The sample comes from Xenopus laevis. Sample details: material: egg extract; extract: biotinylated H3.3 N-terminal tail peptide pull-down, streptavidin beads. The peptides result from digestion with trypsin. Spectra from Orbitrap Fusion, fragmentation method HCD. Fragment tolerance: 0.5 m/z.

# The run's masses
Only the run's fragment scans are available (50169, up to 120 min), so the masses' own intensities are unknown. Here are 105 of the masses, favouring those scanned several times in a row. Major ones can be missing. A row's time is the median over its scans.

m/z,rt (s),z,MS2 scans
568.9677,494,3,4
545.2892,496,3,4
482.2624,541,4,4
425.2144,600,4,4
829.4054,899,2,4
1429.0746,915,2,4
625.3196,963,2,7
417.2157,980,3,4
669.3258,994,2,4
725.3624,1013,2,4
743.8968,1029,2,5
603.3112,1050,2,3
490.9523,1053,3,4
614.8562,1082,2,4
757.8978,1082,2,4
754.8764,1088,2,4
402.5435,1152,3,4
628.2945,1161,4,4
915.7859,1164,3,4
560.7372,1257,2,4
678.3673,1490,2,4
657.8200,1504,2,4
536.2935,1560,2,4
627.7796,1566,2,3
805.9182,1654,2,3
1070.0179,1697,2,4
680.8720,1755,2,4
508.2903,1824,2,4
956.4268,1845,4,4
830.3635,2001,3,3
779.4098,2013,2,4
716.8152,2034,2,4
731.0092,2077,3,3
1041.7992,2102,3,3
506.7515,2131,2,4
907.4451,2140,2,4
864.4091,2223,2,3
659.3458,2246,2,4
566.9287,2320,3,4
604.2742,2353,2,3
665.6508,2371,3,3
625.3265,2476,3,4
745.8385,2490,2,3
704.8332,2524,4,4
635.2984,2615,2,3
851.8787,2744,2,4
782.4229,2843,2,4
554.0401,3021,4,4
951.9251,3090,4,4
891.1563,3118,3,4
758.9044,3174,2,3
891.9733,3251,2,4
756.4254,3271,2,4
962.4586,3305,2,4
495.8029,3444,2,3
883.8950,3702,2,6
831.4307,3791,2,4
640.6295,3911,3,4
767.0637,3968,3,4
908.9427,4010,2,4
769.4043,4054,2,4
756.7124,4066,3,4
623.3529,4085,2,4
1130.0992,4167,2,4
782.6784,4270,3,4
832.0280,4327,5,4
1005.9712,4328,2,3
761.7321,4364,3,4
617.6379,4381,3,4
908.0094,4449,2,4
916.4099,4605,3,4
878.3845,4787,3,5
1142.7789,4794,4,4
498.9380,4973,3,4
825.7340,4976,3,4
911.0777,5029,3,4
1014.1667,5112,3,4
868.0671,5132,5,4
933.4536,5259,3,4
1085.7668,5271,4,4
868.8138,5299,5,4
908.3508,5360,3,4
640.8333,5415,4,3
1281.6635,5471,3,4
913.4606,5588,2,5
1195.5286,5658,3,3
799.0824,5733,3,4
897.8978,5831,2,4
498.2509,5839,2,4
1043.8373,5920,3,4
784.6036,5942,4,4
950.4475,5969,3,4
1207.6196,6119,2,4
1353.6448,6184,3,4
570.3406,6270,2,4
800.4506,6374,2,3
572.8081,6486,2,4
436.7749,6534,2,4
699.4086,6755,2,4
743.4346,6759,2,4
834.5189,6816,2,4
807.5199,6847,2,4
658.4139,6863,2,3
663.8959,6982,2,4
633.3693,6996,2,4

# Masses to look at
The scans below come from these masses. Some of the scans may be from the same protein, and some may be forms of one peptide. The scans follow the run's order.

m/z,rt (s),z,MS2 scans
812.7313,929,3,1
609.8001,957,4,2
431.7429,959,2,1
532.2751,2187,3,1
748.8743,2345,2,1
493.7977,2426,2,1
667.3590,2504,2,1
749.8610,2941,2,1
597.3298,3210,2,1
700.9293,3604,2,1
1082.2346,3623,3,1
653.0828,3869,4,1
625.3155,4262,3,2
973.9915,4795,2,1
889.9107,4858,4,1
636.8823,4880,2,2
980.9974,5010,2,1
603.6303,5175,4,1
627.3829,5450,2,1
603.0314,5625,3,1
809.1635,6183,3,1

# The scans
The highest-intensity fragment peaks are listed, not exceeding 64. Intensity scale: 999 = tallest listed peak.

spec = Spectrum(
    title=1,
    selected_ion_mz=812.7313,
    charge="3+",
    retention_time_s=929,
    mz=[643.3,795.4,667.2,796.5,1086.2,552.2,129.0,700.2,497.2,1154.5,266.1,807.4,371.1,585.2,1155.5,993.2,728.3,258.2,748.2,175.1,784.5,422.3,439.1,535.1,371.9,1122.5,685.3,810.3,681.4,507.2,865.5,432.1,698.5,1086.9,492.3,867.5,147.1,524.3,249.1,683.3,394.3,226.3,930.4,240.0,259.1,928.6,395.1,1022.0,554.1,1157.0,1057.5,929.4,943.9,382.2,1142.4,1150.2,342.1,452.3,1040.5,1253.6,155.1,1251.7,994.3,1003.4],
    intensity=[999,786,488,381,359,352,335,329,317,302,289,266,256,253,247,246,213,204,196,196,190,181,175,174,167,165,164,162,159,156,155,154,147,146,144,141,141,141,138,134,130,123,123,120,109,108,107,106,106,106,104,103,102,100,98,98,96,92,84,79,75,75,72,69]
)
Putative IDs:
1. HQEGEIFDTEKEKYAVTQQR (secure, 98%)
Source protein: a variant or close relative of 60S ribosomal protein L6 (rpl6.S, A0A8J0TXA4)
Assigned peaks: 175.1 (y1 +R) | 865.5 (y7) | 497.2 (y8^2+ +K) | 1122.5 (y9 +E) | 928.6 (y15^2+) | 993.2 (y16^2+ +E) | 1022.0 (y17^2+ +G) | 1086.2 (y18^2+ +E) | 1150.2 (y19^2+ +Q) | 266.1 (b2 +HQ) | 452.3 (b4 +EG) | 1057.5 (b9) | 439.1 (b11^3+ +EK) | 1003.4 (b17^2+) | 685.3 (y6-NH3) | 249.1 (b2-NH3) | 943.9 (b16-H2O^2+) | 681.4 (y17^3+ or y11-H2O^2+)

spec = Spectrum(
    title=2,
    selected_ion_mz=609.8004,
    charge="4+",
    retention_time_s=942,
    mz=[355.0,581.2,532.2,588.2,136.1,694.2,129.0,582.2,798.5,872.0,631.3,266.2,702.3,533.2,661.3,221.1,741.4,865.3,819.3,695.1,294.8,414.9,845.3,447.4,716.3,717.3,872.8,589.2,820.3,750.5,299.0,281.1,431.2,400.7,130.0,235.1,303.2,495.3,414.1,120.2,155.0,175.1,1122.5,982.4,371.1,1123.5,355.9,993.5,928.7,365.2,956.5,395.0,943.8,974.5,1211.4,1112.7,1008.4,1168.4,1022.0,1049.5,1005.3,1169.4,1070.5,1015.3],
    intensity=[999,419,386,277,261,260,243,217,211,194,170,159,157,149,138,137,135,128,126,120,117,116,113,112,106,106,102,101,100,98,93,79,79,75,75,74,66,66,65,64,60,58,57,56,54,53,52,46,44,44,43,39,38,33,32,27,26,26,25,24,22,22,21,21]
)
The same neutral mass as scan 1, at another charge and at about the same time. The peaks in common include scan 1's b2, y1, y7, y9 and y15^2+.
Putative IDs:
1. HQEGEIFDTEKEKYAVTQQR (secure, 99%)
Source protein: a variant or close relative of 60S ribosomal protein L6 (rpl6.S, A0A8J0TXA4)
Assigned peaks: 175.1 (y1 +R) | 303.2 (y2 +Q) | 431.2 (y3 +Q) | 532.2 (y4 +T) | 631.3 (y5 +V) | 702.3 (y6 +A) | 865.3 (y7 +Y) | 993.5 (y8 +K) | 1122.5 (y9 +E) | 798.5 (y13^2+) | 872.0 (y14^2+ +F) | 928.7 (y15^2+ +I) | 266.2 (b2 +HQ) | 395.0 (b3 +E) | 581.2 (b5 +GE) | 694.2 (b6 +I) | 956.5 (b8 +FD) | 414.1 (y3-NH3) | 1168.4 (b10-H2O) | 136.1 (imm. Y) | 533.2 (y4 M+1) | 695.1 (b6 M+1)

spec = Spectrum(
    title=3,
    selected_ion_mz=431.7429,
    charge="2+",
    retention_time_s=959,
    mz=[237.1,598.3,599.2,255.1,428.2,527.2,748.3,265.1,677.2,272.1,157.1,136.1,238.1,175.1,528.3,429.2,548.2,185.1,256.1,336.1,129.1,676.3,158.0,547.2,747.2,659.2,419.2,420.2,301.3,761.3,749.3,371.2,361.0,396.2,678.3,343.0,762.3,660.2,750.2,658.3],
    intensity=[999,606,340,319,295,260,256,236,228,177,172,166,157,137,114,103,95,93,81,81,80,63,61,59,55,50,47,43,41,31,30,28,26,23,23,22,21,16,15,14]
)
Putative IDs:
1. TYAVGVPR (secure, 99%)
Source protein: Arachidonate 12-lipoxygenase, 12R type S homeolog (alox12b.S, Q5FWK8)
Assigned peaks: 175.1 (y1 +R) | 272.1 (y2 +P) | 371.2 (y3 +V) | 428.2 (y4 +G) | 527.2 (y5 +V) | 598.3 (y6 +A) | 761.3 (y7 +Y) | 265.1 (b2 +TY) | 336.1 (b3 +A) | 157.1 (y1-H2O) | 255.1 (y2-NH3) | 237.1 (a2) | 136.1 (imm. Y) | 429.2 (y4 M+1) | 528.3 (y5 M+1)

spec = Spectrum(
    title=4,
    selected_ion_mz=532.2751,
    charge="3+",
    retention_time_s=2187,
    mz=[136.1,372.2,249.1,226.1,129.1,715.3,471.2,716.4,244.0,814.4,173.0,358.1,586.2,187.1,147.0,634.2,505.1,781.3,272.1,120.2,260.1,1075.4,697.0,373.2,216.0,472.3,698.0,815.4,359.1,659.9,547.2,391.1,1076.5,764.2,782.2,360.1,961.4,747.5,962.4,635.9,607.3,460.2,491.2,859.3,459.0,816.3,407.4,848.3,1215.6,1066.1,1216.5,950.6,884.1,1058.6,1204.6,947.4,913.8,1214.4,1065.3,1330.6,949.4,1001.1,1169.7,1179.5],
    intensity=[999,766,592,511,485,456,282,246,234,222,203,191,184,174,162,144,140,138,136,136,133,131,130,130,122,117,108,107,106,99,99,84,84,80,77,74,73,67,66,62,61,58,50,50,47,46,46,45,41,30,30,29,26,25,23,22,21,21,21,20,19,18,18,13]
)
Putative IDs:
1. YINENFVEDVPKK (secure, 99%)
Source protein: Arachidonate 12-lipoxygenase, 12R type S homeolog (alox12b.S, Q5FWK8)
Assigned peaks: 147.0 (y1 +K) | 372.2 (y3 +PK) | 471.2 (y4 +V) | 586.2 (y5 +D) | 715.3 (y6 +E) | 358.1 (y6^2+) | 814.4 (y7 +V) | 272.1 (y7^3+) | 961.4 (y8 +F) | 1075.4 (y9 +N) | 1204.6 (y10 +E) | 659.9 (y11^2+ +N) | 391.1 (b3 +YIN) | 634.2 (b5 +EN) | 781.3 (b6 +F) | 505.1 (b8^2+ +VE) | 764.2 (b6-NH3) | 249.1 (a2) | 187.1 (y3^2+ or b3-H2O^2+) | 136.1 (imm. Y) | 373.2 (y3 M+1) | 472.3 (y4 M+1) | 782.2 (b6 M+1) | 815.4 (y7 M+1) | 1076.5 (y9 M+1)

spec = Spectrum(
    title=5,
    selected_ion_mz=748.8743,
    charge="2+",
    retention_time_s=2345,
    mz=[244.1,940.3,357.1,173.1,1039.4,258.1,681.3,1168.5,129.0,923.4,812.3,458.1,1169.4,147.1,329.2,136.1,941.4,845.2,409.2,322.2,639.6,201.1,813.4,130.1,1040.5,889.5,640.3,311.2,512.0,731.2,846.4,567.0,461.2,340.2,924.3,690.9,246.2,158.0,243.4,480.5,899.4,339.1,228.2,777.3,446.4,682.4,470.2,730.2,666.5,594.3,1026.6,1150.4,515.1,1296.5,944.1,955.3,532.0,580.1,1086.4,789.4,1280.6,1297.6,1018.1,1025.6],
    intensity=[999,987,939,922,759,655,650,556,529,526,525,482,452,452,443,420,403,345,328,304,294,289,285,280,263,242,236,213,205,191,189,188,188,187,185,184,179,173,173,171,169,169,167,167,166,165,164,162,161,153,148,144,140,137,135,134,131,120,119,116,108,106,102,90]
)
Putative IDs:
1. SLQEVQMSNAYVK (secure, 99%)
Source protein: Tpd52 like 2b (XELAEV_18043622mg, A0A974H2I4)
Assigned peaks: 147.1 (y1 +K) | 246.2 (y2 +V) | 409.2 (y3 +Y) | 594.3 (y5 +NA) | 681.3 (y6 +S) | 812.3 (y7 +M) | 940.3 (y8 +Q) | 1039.4 (y9 +V) | 1168.5 (y10 +E) | 1296.5 (y11 +Q) | 201.1 (b2 +SL) | 329.2 (b3 +Q) | 458.1 (b4 +E) | 129.0 (y1-H2O) | 228.2 (y2-H2O) | 923.4 (y8-NH3) | 311.2 (b3-H2O) | 173.1 (a2) | 136.1 (imm. Y) | 682.4 (y6 M+1) | 813.4 (y7 M+1) | 924.3 (y8-NH3 M+1) | 941.4 (y8 M+1) | 1040.5 (y9 M+1) | 1169.4 (y10 M+1) | 1297.6 (y11 M+1)

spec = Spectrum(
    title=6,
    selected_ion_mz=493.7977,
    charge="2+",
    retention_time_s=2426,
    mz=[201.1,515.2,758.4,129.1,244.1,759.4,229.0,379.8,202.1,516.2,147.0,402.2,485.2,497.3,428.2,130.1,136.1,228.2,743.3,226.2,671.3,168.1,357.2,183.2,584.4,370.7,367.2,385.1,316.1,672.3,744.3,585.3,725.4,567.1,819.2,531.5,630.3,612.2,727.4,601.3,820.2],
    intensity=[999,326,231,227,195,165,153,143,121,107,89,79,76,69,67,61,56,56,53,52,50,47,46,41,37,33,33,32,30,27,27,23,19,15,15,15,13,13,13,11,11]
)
Putative IDs:
1. DISSVKIPK (secure, 99%)
Source protein: a variant or close relative of 60S ribosomal protein L6 (rpl6.S, A0A8J0TXA4)
Assigned peaks: 147.0 (y1 +K) | 244.1 (y2 +P) | 357.2 (y3 +I) | 584.4 (y5 +VK) | 671.3 (y6 +S) | 758.4 (y7 +S) | 379.8 (y7^2+) | 229.0 (b2 +DI) | 316.1 (b3 +S) | 630.3 (b6 +SVK) | 743.3 (b7 +I) | 129.1 (y1-H2O) | 226.2 (y2-H2O) | 385.1 (b4-H2O) | 725.4 (b7-H2O) | 201.1 (a2) | 672.3 (y6 M+1) | 744.3 (b7 M+1)

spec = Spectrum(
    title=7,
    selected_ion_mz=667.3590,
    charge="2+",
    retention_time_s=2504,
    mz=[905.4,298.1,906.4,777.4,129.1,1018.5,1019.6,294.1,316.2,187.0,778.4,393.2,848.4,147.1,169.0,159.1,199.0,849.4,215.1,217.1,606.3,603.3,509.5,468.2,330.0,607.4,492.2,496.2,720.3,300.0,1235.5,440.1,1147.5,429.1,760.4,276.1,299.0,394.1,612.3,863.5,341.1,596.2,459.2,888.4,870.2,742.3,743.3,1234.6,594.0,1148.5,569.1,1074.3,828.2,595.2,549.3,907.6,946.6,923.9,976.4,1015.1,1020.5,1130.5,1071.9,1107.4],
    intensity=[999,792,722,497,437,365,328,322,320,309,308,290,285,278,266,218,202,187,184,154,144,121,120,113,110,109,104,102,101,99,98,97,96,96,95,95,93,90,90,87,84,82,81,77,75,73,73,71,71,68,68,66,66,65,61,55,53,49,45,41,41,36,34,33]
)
Putative IDs:
1. VSELGAGNGGVVFK (secure, 99%)
Source protein: Dual specificity mitogen-activated protein kinase kinase 1 (map2k1, Q05116)
Assigned peaks: 147.1 (y1 +K) | 294.1 (y2 +F) | 393.2 (y3 +V) | 492.2 (y4 +V) | 549.3 (y5 +G) | 606.3 (y6 +G) | 720.3 (y7 +N) | 777.4 (y8 +G) | 848.4 (y9 +A) | 905.4 (y10 +G) | 1018.5 (y11 +L) | 1147.5 (y12 +E) | 1234.6 (y13 +S) | 187.0 (b2 +VS) | 316.2 (b3 +E) | 429.1 (b4 +L) | 129.1 (y1-H2O) | 276.1 (y2-H2O) | 760.4 (y8-NH3) | 888.4 (y10-NH3) | 1130.5 (y12-NH3) | 169.0 (b2-H2O) | 298.1 (b3-H2O) | 468.2 (b5-H2O) | 596.2 (b7-H2O) | 159.1 (a2) | 394.1 (y3 M+1) | 778.4 (y8 M+1) | 849.4 (y9 M+1) | 906.4 (y10 M+1) | 1148.5 (y12 M+1)

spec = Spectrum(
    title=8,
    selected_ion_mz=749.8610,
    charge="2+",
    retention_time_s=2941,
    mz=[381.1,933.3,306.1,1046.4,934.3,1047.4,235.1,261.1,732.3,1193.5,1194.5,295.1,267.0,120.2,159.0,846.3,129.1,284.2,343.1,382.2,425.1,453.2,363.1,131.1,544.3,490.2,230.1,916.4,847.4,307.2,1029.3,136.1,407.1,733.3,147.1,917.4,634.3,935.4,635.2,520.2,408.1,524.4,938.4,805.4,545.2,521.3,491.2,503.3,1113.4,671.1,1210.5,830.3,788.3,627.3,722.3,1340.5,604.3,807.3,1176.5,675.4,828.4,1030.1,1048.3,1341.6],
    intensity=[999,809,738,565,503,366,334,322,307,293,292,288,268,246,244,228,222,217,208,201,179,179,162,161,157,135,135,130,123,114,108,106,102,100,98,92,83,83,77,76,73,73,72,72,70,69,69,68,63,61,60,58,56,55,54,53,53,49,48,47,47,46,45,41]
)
Putative IDs:
1. SAFFLSNGMYPHK (secure, 99%)
Source protein: 60S ribosomal protein L6 (rpl6.S, A0A8J0TXA4)
Assigned peaks: 147.1 (y1 +K) | 284.2 (y2 +H) | 381.1 (y3 +P) | 544.3 (y4 +Y) | 675.4 (y5 +M) | 732.3 (y6 +G) | 846.3 (y7 +N) | 933.3 (y8 +S) | 1046.4 (y9 +L) | 1193.5 (y10 +F) | 1340.5 (y11 +F) | 159.0 (b2 +SA) | 306.1 (b3 +F) | 453.2 (b4 +F) | 129.1 (y1-H2O) | 267.0 (y2-NH3) | 363.1 (y3-H2O) | 828.4 (y7-H2O) | 916.4 (y8-NH3) | 1029.3 (y9-NH3) | 1176.5 (y10-NH3) | 807.3 (b8-NH3) | 938.4 (b9-NH3) | 131.1 (a2) | 425.1 (a4) | 120.2 (imm. F) | 136.1 (imm. Y) | 382.2 (y3 M+1) | 545.2 (y4 M+1) | 733.3 (y6 M+1) | 847.4 (y7 M+1) | 917.4 (y8-NH3 M+1) | 934.3 (y8 M+1) | 1047.4 (y9 M+1) | 1341.6 (y11 M+1)

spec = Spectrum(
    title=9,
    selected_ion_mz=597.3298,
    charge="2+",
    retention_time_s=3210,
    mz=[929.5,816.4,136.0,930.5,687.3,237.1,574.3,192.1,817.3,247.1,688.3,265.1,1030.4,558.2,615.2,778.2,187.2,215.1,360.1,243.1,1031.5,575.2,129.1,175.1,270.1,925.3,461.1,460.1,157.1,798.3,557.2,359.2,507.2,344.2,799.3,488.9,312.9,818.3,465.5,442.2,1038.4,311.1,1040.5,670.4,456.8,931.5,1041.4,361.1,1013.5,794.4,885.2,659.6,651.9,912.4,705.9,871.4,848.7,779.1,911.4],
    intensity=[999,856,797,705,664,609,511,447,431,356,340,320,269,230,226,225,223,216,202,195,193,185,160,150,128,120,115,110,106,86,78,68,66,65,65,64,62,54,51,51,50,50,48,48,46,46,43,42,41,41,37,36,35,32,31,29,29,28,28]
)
Putative IDs:
1. YTLEINTLAR (secure, 99%)
Source protein: Arachidonate 12-lipoxygenase, 12R type S homeolog (alox12b.S, Q5FWK8)
Assigned peaks: 175.1 (y1 +R) | 359.2 (y3 +LA) | 460.1 (y4 +T) | 574.3 (y5 +N) | 687.3 (y6 +I) | 344.2 (y6^2+) | 816.4 (y7 +E) | 929.5 (y8 +L) | 1030.4 (y9 +T) | 265.1 (b2 +YT) | 507.2 (b4 +LE) | 157.1 (y1-H2O) | 442.2 (y4-H2O) | 557.2 (y5-NH3) | 670.4 (y6-NH3) | 798.3 (y7-H2O) | 911.4 (y8-H2O) | 912.4 (y8-NH3) | 1013.5 (y9-NH3) | 247.1 (b2-H2O) | 360.1 (b3-H2O) | 237.1 (a2) | 575.2 (y5 M+1) | 688.3 (y6 M+1) | 817.3 (y7 M+1) | 930.5 (y8 M+1) | 1031.5 (y9 M+1)

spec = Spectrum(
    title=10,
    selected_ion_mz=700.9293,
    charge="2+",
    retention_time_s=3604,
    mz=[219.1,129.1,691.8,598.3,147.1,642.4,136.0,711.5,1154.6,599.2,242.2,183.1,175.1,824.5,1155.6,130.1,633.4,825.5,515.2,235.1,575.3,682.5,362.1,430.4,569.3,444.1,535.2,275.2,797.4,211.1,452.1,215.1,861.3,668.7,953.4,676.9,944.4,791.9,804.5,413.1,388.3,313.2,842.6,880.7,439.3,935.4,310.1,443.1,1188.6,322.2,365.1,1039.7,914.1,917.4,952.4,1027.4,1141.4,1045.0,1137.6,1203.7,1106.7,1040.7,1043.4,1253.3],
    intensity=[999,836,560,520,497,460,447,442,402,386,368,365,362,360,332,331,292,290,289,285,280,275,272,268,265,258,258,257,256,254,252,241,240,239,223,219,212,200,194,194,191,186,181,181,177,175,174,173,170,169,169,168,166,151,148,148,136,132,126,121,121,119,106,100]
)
Putative IDs:
1. FVDSQLLPLIKK (secure, 99%)
Source protein: 60S ribosomal protein L6 (rpl6.S, A0A8J0TXA4)
Assigned peaks: 147.1 (y1 +K) | 275.2 (y2 +K) | 388.3 (y3 +I) | 598.3 (y5 +PL) | 711.5 (y6 +L) | 824.5 (y7 +L) | 952.4 (y8 +Q) | 1039.7 (y9 +S) | 1154.6 (y10 +D) | 362.1 (b3 +FVD) | 129.1 (y1-H2O) | 1137.6 (y10-NH3) | 219.1 (a2) | 691.8 (parent-H2O^2+) | 1040.7 (y9 M+1) | 1155.6 (y10 M+1)

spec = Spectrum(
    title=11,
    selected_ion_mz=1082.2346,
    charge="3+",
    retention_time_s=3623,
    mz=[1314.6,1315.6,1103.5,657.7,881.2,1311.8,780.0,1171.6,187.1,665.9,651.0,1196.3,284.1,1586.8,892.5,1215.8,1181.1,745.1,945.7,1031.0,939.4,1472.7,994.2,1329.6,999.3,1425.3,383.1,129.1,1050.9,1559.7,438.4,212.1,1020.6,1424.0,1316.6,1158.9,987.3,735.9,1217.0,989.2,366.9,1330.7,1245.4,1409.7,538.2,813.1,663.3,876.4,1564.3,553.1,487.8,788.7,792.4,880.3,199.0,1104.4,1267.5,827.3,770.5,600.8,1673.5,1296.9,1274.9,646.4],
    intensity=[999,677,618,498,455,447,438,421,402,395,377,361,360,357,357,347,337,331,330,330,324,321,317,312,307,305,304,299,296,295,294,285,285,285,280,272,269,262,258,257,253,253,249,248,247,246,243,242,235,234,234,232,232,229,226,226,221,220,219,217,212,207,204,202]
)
Putative IDs:
1. KPTPIQLNPNPEGTAVNGTPTAETNLEALQK at M+1 (probable, 90%)
Source protein: Dual specificity mitogen-activated protein kinase kinase 1 (map2k1, Q05116)
Assigned peaks: 1314.6 (y12) | 657.7 (y12^2+) | 1472.7 (y14 +GT) | 1586.8 (y15 +N) | 892.5 (b8) | 1103.5 (b10 +PN) | 600.8 (b11^2+ +P) | 1329.6 (b12 +E) | 780.0 (b15^2+ +GTA) | 129.1 (y1-H2O) | 1104.4 (b10 M+1) | 1315.6 (y12 M+1) | 1330.7 (b12 M+1)

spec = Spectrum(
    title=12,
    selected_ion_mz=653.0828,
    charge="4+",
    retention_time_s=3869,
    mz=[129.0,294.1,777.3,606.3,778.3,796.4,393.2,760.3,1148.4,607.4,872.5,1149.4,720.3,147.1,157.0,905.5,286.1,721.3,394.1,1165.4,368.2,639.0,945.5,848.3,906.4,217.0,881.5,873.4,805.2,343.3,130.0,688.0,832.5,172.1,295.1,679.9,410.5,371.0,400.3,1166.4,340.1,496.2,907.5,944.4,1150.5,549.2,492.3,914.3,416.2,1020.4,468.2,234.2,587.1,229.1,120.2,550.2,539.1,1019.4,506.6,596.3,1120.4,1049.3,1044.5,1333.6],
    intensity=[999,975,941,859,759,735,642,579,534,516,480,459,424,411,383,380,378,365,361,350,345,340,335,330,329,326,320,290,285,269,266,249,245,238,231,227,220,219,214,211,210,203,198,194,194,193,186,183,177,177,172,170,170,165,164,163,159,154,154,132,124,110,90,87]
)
Compared with scan 7, this peptide measures about 1275.60 Da heavier. Recurring here: scan 7's y3, y4, y5, y6, y7, y8, y9 and y10.
Putative IDs:
1. VGELKDDDFEKVSELGAGNGGVVFK (secure, 99%)
Source protein: Dual specificity mitogen-activated protein kinase kinase 1 (map2k1, Q05116)
Assigned peaks: 147.1 (y1 +K) | 294.1 (y2 +F) | 393.2 (y3 +V) | 492.3 (y4 +V) | 549.2 (y5 +G) | 606.3 (y6 +G) | 720.3 (y7 +N) | 777.3 (y8 +G) | 848.3 (y9 +A) | 905.5 (y10 +G) | 1333.6 (y14) | 157.0 (b2 +VG) | 286.1 (b3 +E) | 1019.4 (b9) | 1148.4 (b10 +E) | 639.0 (b11^2+ +K) | 881.5 (b16^2+) | 945.5 (b18^2+ +AG) | 760.3 (y8-NH3) | 1120.4 (a10) | 129.0 (a2 or y1-H2O) | 872.5 (b16-H2O^2+ or b8) | 1149.4 (b10 M+1)

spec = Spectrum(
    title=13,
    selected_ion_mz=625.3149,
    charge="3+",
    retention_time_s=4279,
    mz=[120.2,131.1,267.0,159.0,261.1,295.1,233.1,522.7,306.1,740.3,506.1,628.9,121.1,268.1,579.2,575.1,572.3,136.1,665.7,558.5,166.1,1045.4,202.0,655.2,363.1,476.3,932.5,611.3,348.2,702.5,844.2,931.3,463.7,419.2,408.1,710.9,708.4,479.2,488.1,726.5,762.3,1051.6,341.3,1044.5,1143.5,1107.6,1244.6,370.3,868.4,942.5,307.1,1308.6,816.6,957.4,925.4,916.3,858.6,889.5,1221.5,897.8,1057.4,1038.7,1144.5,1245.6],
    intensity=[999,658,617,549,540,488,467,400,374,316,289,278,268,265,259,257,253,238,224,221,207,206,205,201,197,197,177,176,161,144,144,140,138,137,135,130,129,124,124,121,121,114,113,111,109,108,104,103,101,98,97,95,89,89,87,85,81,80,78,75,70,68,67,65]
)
Relative to scan 8, the neutral mass is about 375.22 Da heavier. Recurring here: scan 8's b2 and b3. Moved by the same mass: scan 8's y6 to 1107.6 (y9 here), y7 to 1221.5 (y10 here), y8 to 1308.6 (y11 here).
Putative IDs:
1. SAFFLSNGM(ox)YPHKLVF (secure, 99%)
Source protein: 60S ribosomal protein L6 (rpl6.S, A0A8J0TXA4)
Assigned peaks: 166.1 (y1 +F) | 506.1 (y4 +KLV) | 740.3 (y6 +PH) | 1107.6 (y9 +GM(ox)Y) | 1221.5 (y10 +N) | 611.3 (y10^2+) | 408.1 (y10^3+) | 1308.6 (y11 +S) | 655.2 (y11^2+) | 858.6 (y14^2+ +FFL) | 159.0 (b2 +SA) | 306.1 (b3 +F) | 488.1 (y4-H2O) | 702.5 (y12-H2O^2+) | 131.1 (a2) | 120.2 (imm. F) | 136.1 (imm. Y)

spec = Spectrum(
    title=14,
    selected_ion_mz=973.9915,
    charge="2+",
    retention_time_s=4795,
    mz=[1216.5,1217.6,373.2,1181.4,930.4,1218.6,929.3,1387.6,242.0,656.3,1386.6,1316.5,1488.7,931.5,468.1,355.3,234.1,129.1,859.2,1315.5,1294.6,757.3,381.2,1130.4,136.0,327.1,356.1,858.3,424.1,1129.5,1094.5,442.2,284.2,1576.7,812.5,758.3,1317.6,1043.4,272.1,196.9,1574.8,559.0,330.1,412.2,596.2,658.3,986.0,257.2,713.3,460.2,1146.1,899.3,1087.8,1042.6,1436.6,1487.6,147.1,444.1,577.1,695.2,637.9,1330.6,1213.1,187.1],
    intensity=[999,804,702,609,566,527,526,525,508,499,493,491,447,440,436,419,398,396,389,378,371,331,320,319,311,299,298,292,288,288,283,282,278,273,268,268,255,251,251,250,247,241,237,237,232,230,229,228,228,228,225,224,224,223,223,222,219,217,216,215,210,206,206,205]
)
Putative IDs:
1. ASTLSTAVSSLATTGMSFSK (secure, 99%)
Source protein: a variant or close relative of Phosphatidylinositol-binding clathrin assembly protein (XELAEV_18042100mg, A0A974C4L6)
Assigned peaks: 147.1 (y1 +K) | 234.1 (y2 +S) | 381.2 (y3 +F) | 468.1 (y4 +S) | 656.3 (y6 +GM) | 757.3 (y7 +T) | 858.3 (y8 +T) | 929.3 (y9 +A) | 1042.6 (y10 +L) | 1129.5 (y11 +S) | 1216.5 (y12 +S) | 1315.5 (y13 +V) | 658.3 (y13^2+) | 1386.6 (y14 +A) | 1487.6 (y15 +T) | 1574.8 (y16 +S) | 373.2 (b4) | 460.2 (b5 +S) | 129.1 (y1-H2O) | 242.0 (b3-H2O) | 442.2 (b5-H2O) | 713.3 (b8-H2O) | 1330.6 (b15-H2O) | 1217.6 (y12 M+1) | 1387.6 (y14 M+1)

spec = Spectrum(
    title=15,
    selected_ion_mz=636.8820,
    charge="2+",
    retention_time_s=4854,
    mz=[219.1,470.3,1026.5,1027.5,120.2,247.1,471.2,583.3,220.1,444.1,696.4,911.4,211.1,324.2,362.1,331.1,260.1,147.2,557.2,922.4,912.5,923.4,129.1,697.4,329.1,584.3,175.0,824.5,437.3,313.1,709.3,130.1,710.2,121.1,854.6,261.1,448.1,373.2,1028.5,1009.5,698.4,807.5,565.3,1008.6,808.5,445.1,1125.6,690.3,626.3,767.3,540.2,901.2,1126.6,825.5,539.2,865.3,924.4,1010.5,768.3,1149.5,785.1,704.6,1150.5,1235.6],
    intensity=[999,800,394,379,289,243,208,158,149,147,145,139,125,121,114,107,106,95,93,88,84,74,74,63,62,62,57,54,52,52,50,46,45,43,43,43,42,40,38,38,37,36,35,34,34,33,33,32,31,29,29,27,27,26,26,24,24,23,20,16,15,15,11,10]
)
Compared with scan 10, the neutral mass is about 128.09 Da lighter. Shared peaks include that scan's b3 and y1. Moved by the same mass: scan 10's y3 to 260.1 (y2 here), y5 to 470.3 (y4 here), y6 to 583.3 (y5 here), y7 to 696.4 (y6 here), y8 to 824.5 (y7 here).
Putative IDs:
1. FVDSQLLPLIK (secure, 99%)
Source protein: 60S ribosomal protein L6 (rpl6.S, A0A8J0TXA4)
Assigned peaks: 147.2 (y1 +K) | 260.1 (y2 +I) | 373.2 (y3 +L) | 470.3 (y4 +P) | 583.3 (y5 +L) | 696.4 (y6 +L) | 824.5 (y7 +Q) | 911.4 (y8 +S) | 1026.5 (y9 +D) | 1125.6 (y10 +V) | 247.1 (b2 +FV) | 362.1 (b3 +D) | 690.3 (b6 +SQL) | 1126.6 (b10) | 129.1 (y1-H2O) | 807.5 (y7-NH3) | 1008.6 (y9-H2O) | 1009.5 (y9-NH3) | 219.1 (a2) | 471.2 (y4 M+1) | 584.3 (y5 M+1) | 697.4 (y6 M+1) | 825.5 (y7 M+1) | 912.5 (y8 M+1) | 1010.5 (y9-NH3 M+1)

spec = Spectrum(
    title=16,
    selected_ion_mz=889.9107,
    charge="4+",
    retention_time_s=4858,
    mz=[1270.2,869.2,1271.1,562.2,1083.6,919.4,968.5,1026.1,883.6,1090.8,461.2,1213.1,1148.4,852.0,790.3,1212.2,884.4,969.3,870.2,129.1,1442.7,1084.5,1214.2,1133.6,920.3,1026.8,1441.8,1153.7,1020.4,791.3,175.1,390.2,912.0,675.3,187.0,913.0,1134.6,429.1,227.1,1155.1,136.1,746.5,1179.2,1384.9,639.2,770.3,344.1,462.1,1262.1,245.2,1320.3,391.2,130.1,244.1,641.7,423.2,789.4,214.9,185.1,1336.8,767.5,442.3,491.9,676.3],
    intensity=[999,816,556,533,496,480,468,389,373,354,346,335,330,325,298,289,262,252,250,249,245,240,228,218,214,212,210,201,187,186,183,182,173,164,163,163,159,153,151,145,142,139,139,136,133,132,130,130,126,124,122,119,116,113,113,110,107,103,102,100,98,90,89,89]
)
Putative IDs:
1. DYRPISELDRYEVEGLDDEEDVEDLTASQR (secure, 99%)
Source protein: DNA replication licensing factor mcm2 (mcm2, P55861)
Assigned peaks: 175.1 (y1 +R) | 390.2 (y3 +SQ) | 461.2 (y4 +A) | 562.2 (y5 +T) | 675.3 (y6 +L) | 790.3 (y7 +D) | 919.4 (y8 +E) | 1133.6 (y10 +DV) | 883.6 (b14^2+) | 912.0 (b15^2+ +G) | 968.5 (b16^2+ +L) | 1026.1 (b17^2+ +D) | 1083.6 (b18^2+ +D) | 1148.4 (b19^2+ +E) | 1270.2 (b21^2+ +ED) | 1441.8 (b24^2+ +VED) | 136.1 (imm. Y) | 462.1 (y4 M+1) | 676.3 (y6 M+1) | 791.3 (y7 M+1) | 920.3 (y8 M+1) | 1134.6 (y10 M+1)

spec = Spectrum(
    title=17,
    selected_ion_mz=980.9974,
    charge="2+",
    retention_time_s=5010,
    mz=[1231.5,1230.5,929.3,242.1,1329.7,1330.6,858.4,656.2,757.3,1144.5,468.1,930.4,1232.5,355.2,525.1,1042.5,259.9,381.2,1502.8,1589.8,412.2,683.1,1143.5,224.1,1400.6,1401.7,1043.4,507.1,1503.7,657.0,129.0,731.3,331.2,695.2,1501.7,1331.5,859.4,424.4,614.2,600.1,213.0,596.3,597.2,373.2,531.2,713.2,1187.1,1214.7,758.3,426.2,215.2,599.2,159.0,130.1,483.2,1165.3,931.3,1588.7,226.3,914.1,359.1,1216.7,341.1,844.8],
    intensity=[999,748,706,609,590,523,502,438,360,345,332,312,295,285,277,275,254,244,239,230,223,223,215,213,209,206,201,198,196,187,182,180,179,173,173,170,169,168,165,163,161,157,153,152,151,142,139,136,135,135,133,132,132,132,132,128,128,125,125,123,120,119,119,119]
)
Putative IDs:
1. ASTLSTAVSTLATTGMSFSK (secure, 99%)
Source protein: Phosphatidylinositol-binding clathrin assembly protein (XELAEV_18042100mg, A0A974C4L6)
Assigned peaks: 381.2 (y3 +FSK) | 468.1 (y4 +S) | 599.2 (y5 +M) | 656.2 (y6 +G) | 757.3 (y7 +T) | 858.4 (y8 +T) | 929.3 (y9 +A) | 1042.5 (y10 +L) | 1143.5 (y11 +T) | 1230.5 (y12 +S) | 1329.7 (y13 +V) | 1400.6 (y14 +A) | 1501.7 (y15 +T) | 1588.7 (y16 +S) | 159.0 (b2 +AS) | 259.9 (b3 +T) | 373.2 (b4 +L) | 731.3 (b8) | 129.0 (y1-H2O) | 242.1 (b3-H2O) | 355.2 (b4-H2O) | 614.2 (b7-H2O) | 713.2 (b8-H2O) | 657.0 (y6 M+1) | 758.3 (y7 M+1) | 859.4 (y8 M+1) | 930.4 (y9 M+1) | 1043.4 (y10 M+1) | 1330.6 (y13 M+1) | 1401.7 (y14 M+1)

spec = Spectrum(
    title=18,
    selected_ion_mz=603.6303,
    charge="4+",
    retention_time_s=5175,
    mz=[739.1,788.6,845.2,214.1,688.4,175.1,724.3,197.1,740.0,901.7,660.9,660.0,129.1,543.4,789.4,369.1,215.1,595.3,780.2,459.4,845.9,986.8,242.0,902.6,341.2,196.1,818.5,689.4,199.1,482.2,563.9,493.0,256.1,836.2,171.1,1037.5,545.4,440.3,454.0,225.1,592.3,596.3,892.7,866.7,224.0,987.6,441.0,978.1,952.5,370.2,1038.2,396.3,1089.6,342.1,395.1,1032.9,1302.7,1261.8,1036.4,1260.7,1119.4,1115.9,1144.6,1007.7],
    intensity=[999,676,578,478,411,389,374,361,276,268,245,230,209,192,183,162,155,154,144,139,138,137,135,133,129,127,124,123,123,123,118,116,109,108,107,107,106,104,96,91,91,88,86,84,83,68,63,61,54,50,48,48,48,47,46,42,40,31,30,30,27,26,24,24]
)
Putative IDs:
1. QLPTGLLLVTGPLAINRIPLRR (secure, 99%)
Source protein: 60S ribosomal protein L6 (rpl6.S, A0A8J0TXA4)
Assigned peaks: 175.1 (y1 +R) | 660.0 (y11^2+) | 739.1 (y13^2+ +TG) | 788.6 (y14^2+ +V) | 845.2 (y15^2+ +L) | 563.9 (y15^3+) | 901.7 (y16^2+ +L) | 986.8 (y18^2+ +GL) | 724.3 (y20^3+ +PT) | 242.0 (b2 +QL) | 440.3 (b4 +PT) | 1119.4 (b21^2+) | 892.7 (y16-H2O^2+) | 224.0 (b2-H2O) | 225.1 (b2-NH3) | 592.3 (b6-H2O) | 818.5 (b8-H2O) | 214.1 (a2) | 688.4 (y12^2+ or b14^2+) | 836.2 (y15-H2O^2+ or b8) | 1037.5 (y19^2+ or y8)

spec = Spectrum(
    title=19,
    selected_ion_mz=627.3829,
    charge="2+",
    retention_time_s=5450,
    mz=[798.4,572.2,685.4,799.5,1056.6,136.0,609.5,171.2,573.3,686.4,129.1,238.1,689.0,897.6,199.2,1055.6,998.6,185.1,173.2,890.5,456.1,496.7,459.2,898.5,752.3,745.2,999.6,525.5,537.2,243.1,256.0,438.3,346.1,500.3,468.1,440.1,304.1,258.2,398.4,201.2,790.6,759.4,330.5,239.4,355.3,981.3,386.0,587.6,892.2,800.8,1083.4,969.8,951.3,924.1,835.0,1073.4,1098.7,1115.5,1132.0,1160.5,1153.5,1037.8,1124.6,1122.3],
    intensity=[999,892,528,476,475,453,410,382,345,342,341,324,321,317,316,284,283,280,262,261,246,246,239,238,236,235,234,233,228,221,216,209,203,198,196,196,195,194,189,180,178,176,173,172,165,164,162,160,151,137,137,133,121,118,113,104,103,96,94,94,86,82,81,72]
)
Putative IDs:
1. TPGTVLILLNGR (secure, 99%)
Source protein: 60S ribosomal protein L6 (rpl6.S, A0A8J0TXA4)
Assigned peaks: 346.1 (y3 +NGR) | 459.2 (y4 +L) | 572.2 (y5 +L) | 685.4 (y6 +I) | 798.4 (y7 +L) | 897.6 (y8 +V) | 998.6 (y9 +T) | 1055.6 (y10 +G) | 199.2 (b2 +TP) | 256.0 (b3 +G) | 456.1 (b5 +TV) | 238.1 (b3-H2O) | 890.5 (b9-H2O) | 171.2 (a2) | 573.3 (y5 M+1) | 799.5 (y7 M+1)

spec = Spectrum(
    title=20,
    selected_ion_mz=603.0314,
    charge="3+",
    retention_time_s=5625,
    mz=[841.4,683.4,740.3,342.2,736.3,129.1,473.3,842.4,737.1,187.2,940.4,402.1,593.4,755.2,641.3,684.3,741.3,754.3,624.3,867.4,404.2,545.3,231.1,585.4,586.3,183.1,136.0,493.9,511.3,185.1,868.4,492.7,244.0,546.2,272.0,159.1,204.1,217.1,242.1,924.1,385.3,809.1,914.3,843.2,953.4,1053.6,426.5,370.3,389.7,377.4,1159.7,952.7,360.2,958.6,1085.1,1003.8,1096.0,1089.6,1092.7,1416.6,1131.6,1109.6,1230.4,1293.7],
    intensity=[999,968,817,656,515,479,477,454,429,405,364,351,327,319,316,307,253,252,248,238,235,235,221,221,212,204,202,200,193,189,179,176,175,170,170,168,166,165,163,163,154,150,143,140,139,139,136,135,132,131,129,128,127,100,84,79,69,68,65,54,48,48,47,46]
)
Putative IDs:
1. QLQTGLLLVTGPLAINR (secure, 99%)
Source protein: a variant or close relative of 60S ribosomal protein L6 (rpl6.S, A0A8J0TXA4)
Assigned peaks: 402.1 (y3 +INR) | 473.3 (y4 +A) | 586.3 (y5 +L) | 683.4 (y6 +P) | 740.3 (y7 +G) | 841.4 (y8 +T) | 940.4 (y9 +V) | 1053.6 (y10 +L) | 242.1 (b2 +QL) | 641.3 (b6) | 754.3 (b7 +L) | 867.4 (b8 +L) | 272.0 (y2-NH3) | 624.3 (b6-NH3) | 736.3 (b7-H2O) | 342.2 (a3 or y6^2+) | 684.3 (y6 M+1) | 741.3 (y7 M+1) | 842.4 (y8 M+1)

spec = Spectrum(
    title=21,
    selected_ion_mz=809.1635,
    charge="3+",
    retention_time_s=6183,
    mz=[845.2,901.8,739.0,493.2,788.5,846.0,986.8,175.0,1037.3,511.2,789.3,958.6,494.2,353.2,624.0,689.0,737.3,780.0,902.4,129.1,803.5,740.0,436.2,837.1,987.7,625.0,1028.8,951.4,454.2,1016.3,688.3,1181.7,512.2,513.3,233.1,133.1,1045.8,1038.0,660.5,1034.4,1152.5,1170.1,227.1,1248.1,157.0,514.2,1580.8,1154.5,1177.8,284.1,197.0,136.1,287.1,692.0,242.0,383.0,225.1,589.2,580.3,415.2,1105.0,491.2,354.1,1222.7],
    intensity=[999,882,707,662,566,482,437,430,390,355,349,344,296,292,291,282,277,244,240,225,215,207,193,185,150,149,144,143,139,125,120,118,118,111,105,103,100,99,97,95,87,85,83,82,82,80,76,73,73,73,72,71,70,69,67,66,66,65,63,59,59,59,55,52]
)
Putative IDs:
1. (pyro)-QLQTGLLLVTGPLAINRIPLRR (secure, 99%)
Source protein: a variant or close relative of 60S ribosomal protein L6 (rpl6.S, A0A8J0TXA4)
Assigned peaks: 175.0 (y1 +R) | 688.3 (y12^2+) | 739.0 (y13^2+ +T) | 788.5 (y14^2+ +V) | 845.2 (y15^2+ +L) | 901.8 (y16^2+ +L) | 958.6 (y17^2+ +L) | 986.8 (y18^2+ +G) | 1037.3 (y19^2+ +T) | 692.0 (y19^3+) | 225.1 (b2 +(pyro)-QL) | 353.2 (b3 +Q) | 454.2 (b4 +T) | 511.2 (b5 +G) | 624.0 (b6 +L) | 737.3 (b7 +L) | 157.0 (y1-H2O) | 436.2 (b4-H2O) | 197.0 (a2) | 493.2 (y13^3+ or b5-H2O) | 780.0 (y14-NH3^2+ or y14-H2O^2+) | 354.1 (b3 M+1) | 512.2 (b5 M+1) | 625.0 (b6 M+1)

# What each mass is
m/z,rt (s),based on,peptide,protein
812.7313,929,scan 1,HQEGEIFDTEKEKYAVTQQR,a variant or close relative of rpl6.S
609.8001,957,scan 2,HQEGEIFDTEKEKYAVTQQR,a variant or close relative of rpl6.S
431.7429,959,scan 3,TYAVGVPR,alox12b.S
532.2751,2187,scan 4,YINENFVEDVPKK,alox12b.S
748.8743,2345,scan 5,SLQEVQMSNAYVK,Tpd52 like 2b (A0A974H2I4)
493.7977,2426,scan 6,DISSVKIPK,a variant or close relative of rpl6.S
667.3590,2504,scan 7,VSELGAGNGGVVFK,map2k1
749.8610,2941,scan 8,SAFFLSNGMYPHK,rpl6.S
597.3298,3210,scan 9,YTLEINTLAR,alox12b.S
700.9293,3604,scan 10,FVDSQLLPLIKK,rpl6.S
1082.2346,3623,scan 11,KPTPIQLNPNPEGTAVNGTPTAETNLEALQK at M+1,map2k1
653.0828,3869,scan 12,VGELKDDDFEKVSELGAGNGGVVFK,map2k1
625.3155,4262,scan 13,SAFFLSNGM(ox)YPHKLVF,rpl6.S
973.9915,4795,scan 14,ASTLSTAVSSLATTGMSFSK,a variant or close relative of Phosphatidylinositol-binding clathrin assembly protein (A0A974C4L6)
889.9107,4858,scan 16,DYRPISELDRYEVEGLDDEEDVEDLTASQR,mcm2
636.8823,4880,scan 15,FVDSQLLPLIK,rpl6.S
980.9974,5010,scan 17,ASTLSTAVSTLATTGMSFSK,Phosphatidylinositol-binding clathrin assembly protein (A0A974C4L6)
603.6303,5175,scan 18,QLPTGLLLVTGPLAINRIPLRR,rpl6.S
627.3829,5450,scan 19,TPGTVLILLNGR,rpl6.S
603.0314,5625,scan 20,QLQTGLLLVTGPLAINR,a variant or close relative of rpl6.S
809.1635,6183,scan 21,(pyro)-QLQTGLLLVTGPLAINRIPLRR,a variant or close relative of rpl6.S

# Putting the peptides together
- Scans 1, 2, 6, 8, 10, 13, 15, 18, 19, 20 and 21: 10 peptides of 60S ribosomal protein L6 (rpl6.S, A0A8J0TXA4) or of its close relatives.
- Scans 3, 4 and 9: 3 peptides of Arachidonate 12-lipoxygenase, 12R type S homeolog (alox12b.S, Q5FWK8). These scans cover residues 148-155, 402-411 and 617-629 of its 670 residues.
- Scans 7, 11 and 12: 3 peptides of Dual specificity mitogen-activated protein kinase kinase 1 (map2k1, Q05116). These scans cover residues 5-35 and 60-84 of its 395 residues.
- Scans 14 and 17: 2 peptides of Phosphatidylinositol-binding clathrin assembly protein (XELAEV_18042100mg, A0A974C4L6) or of its close relatives.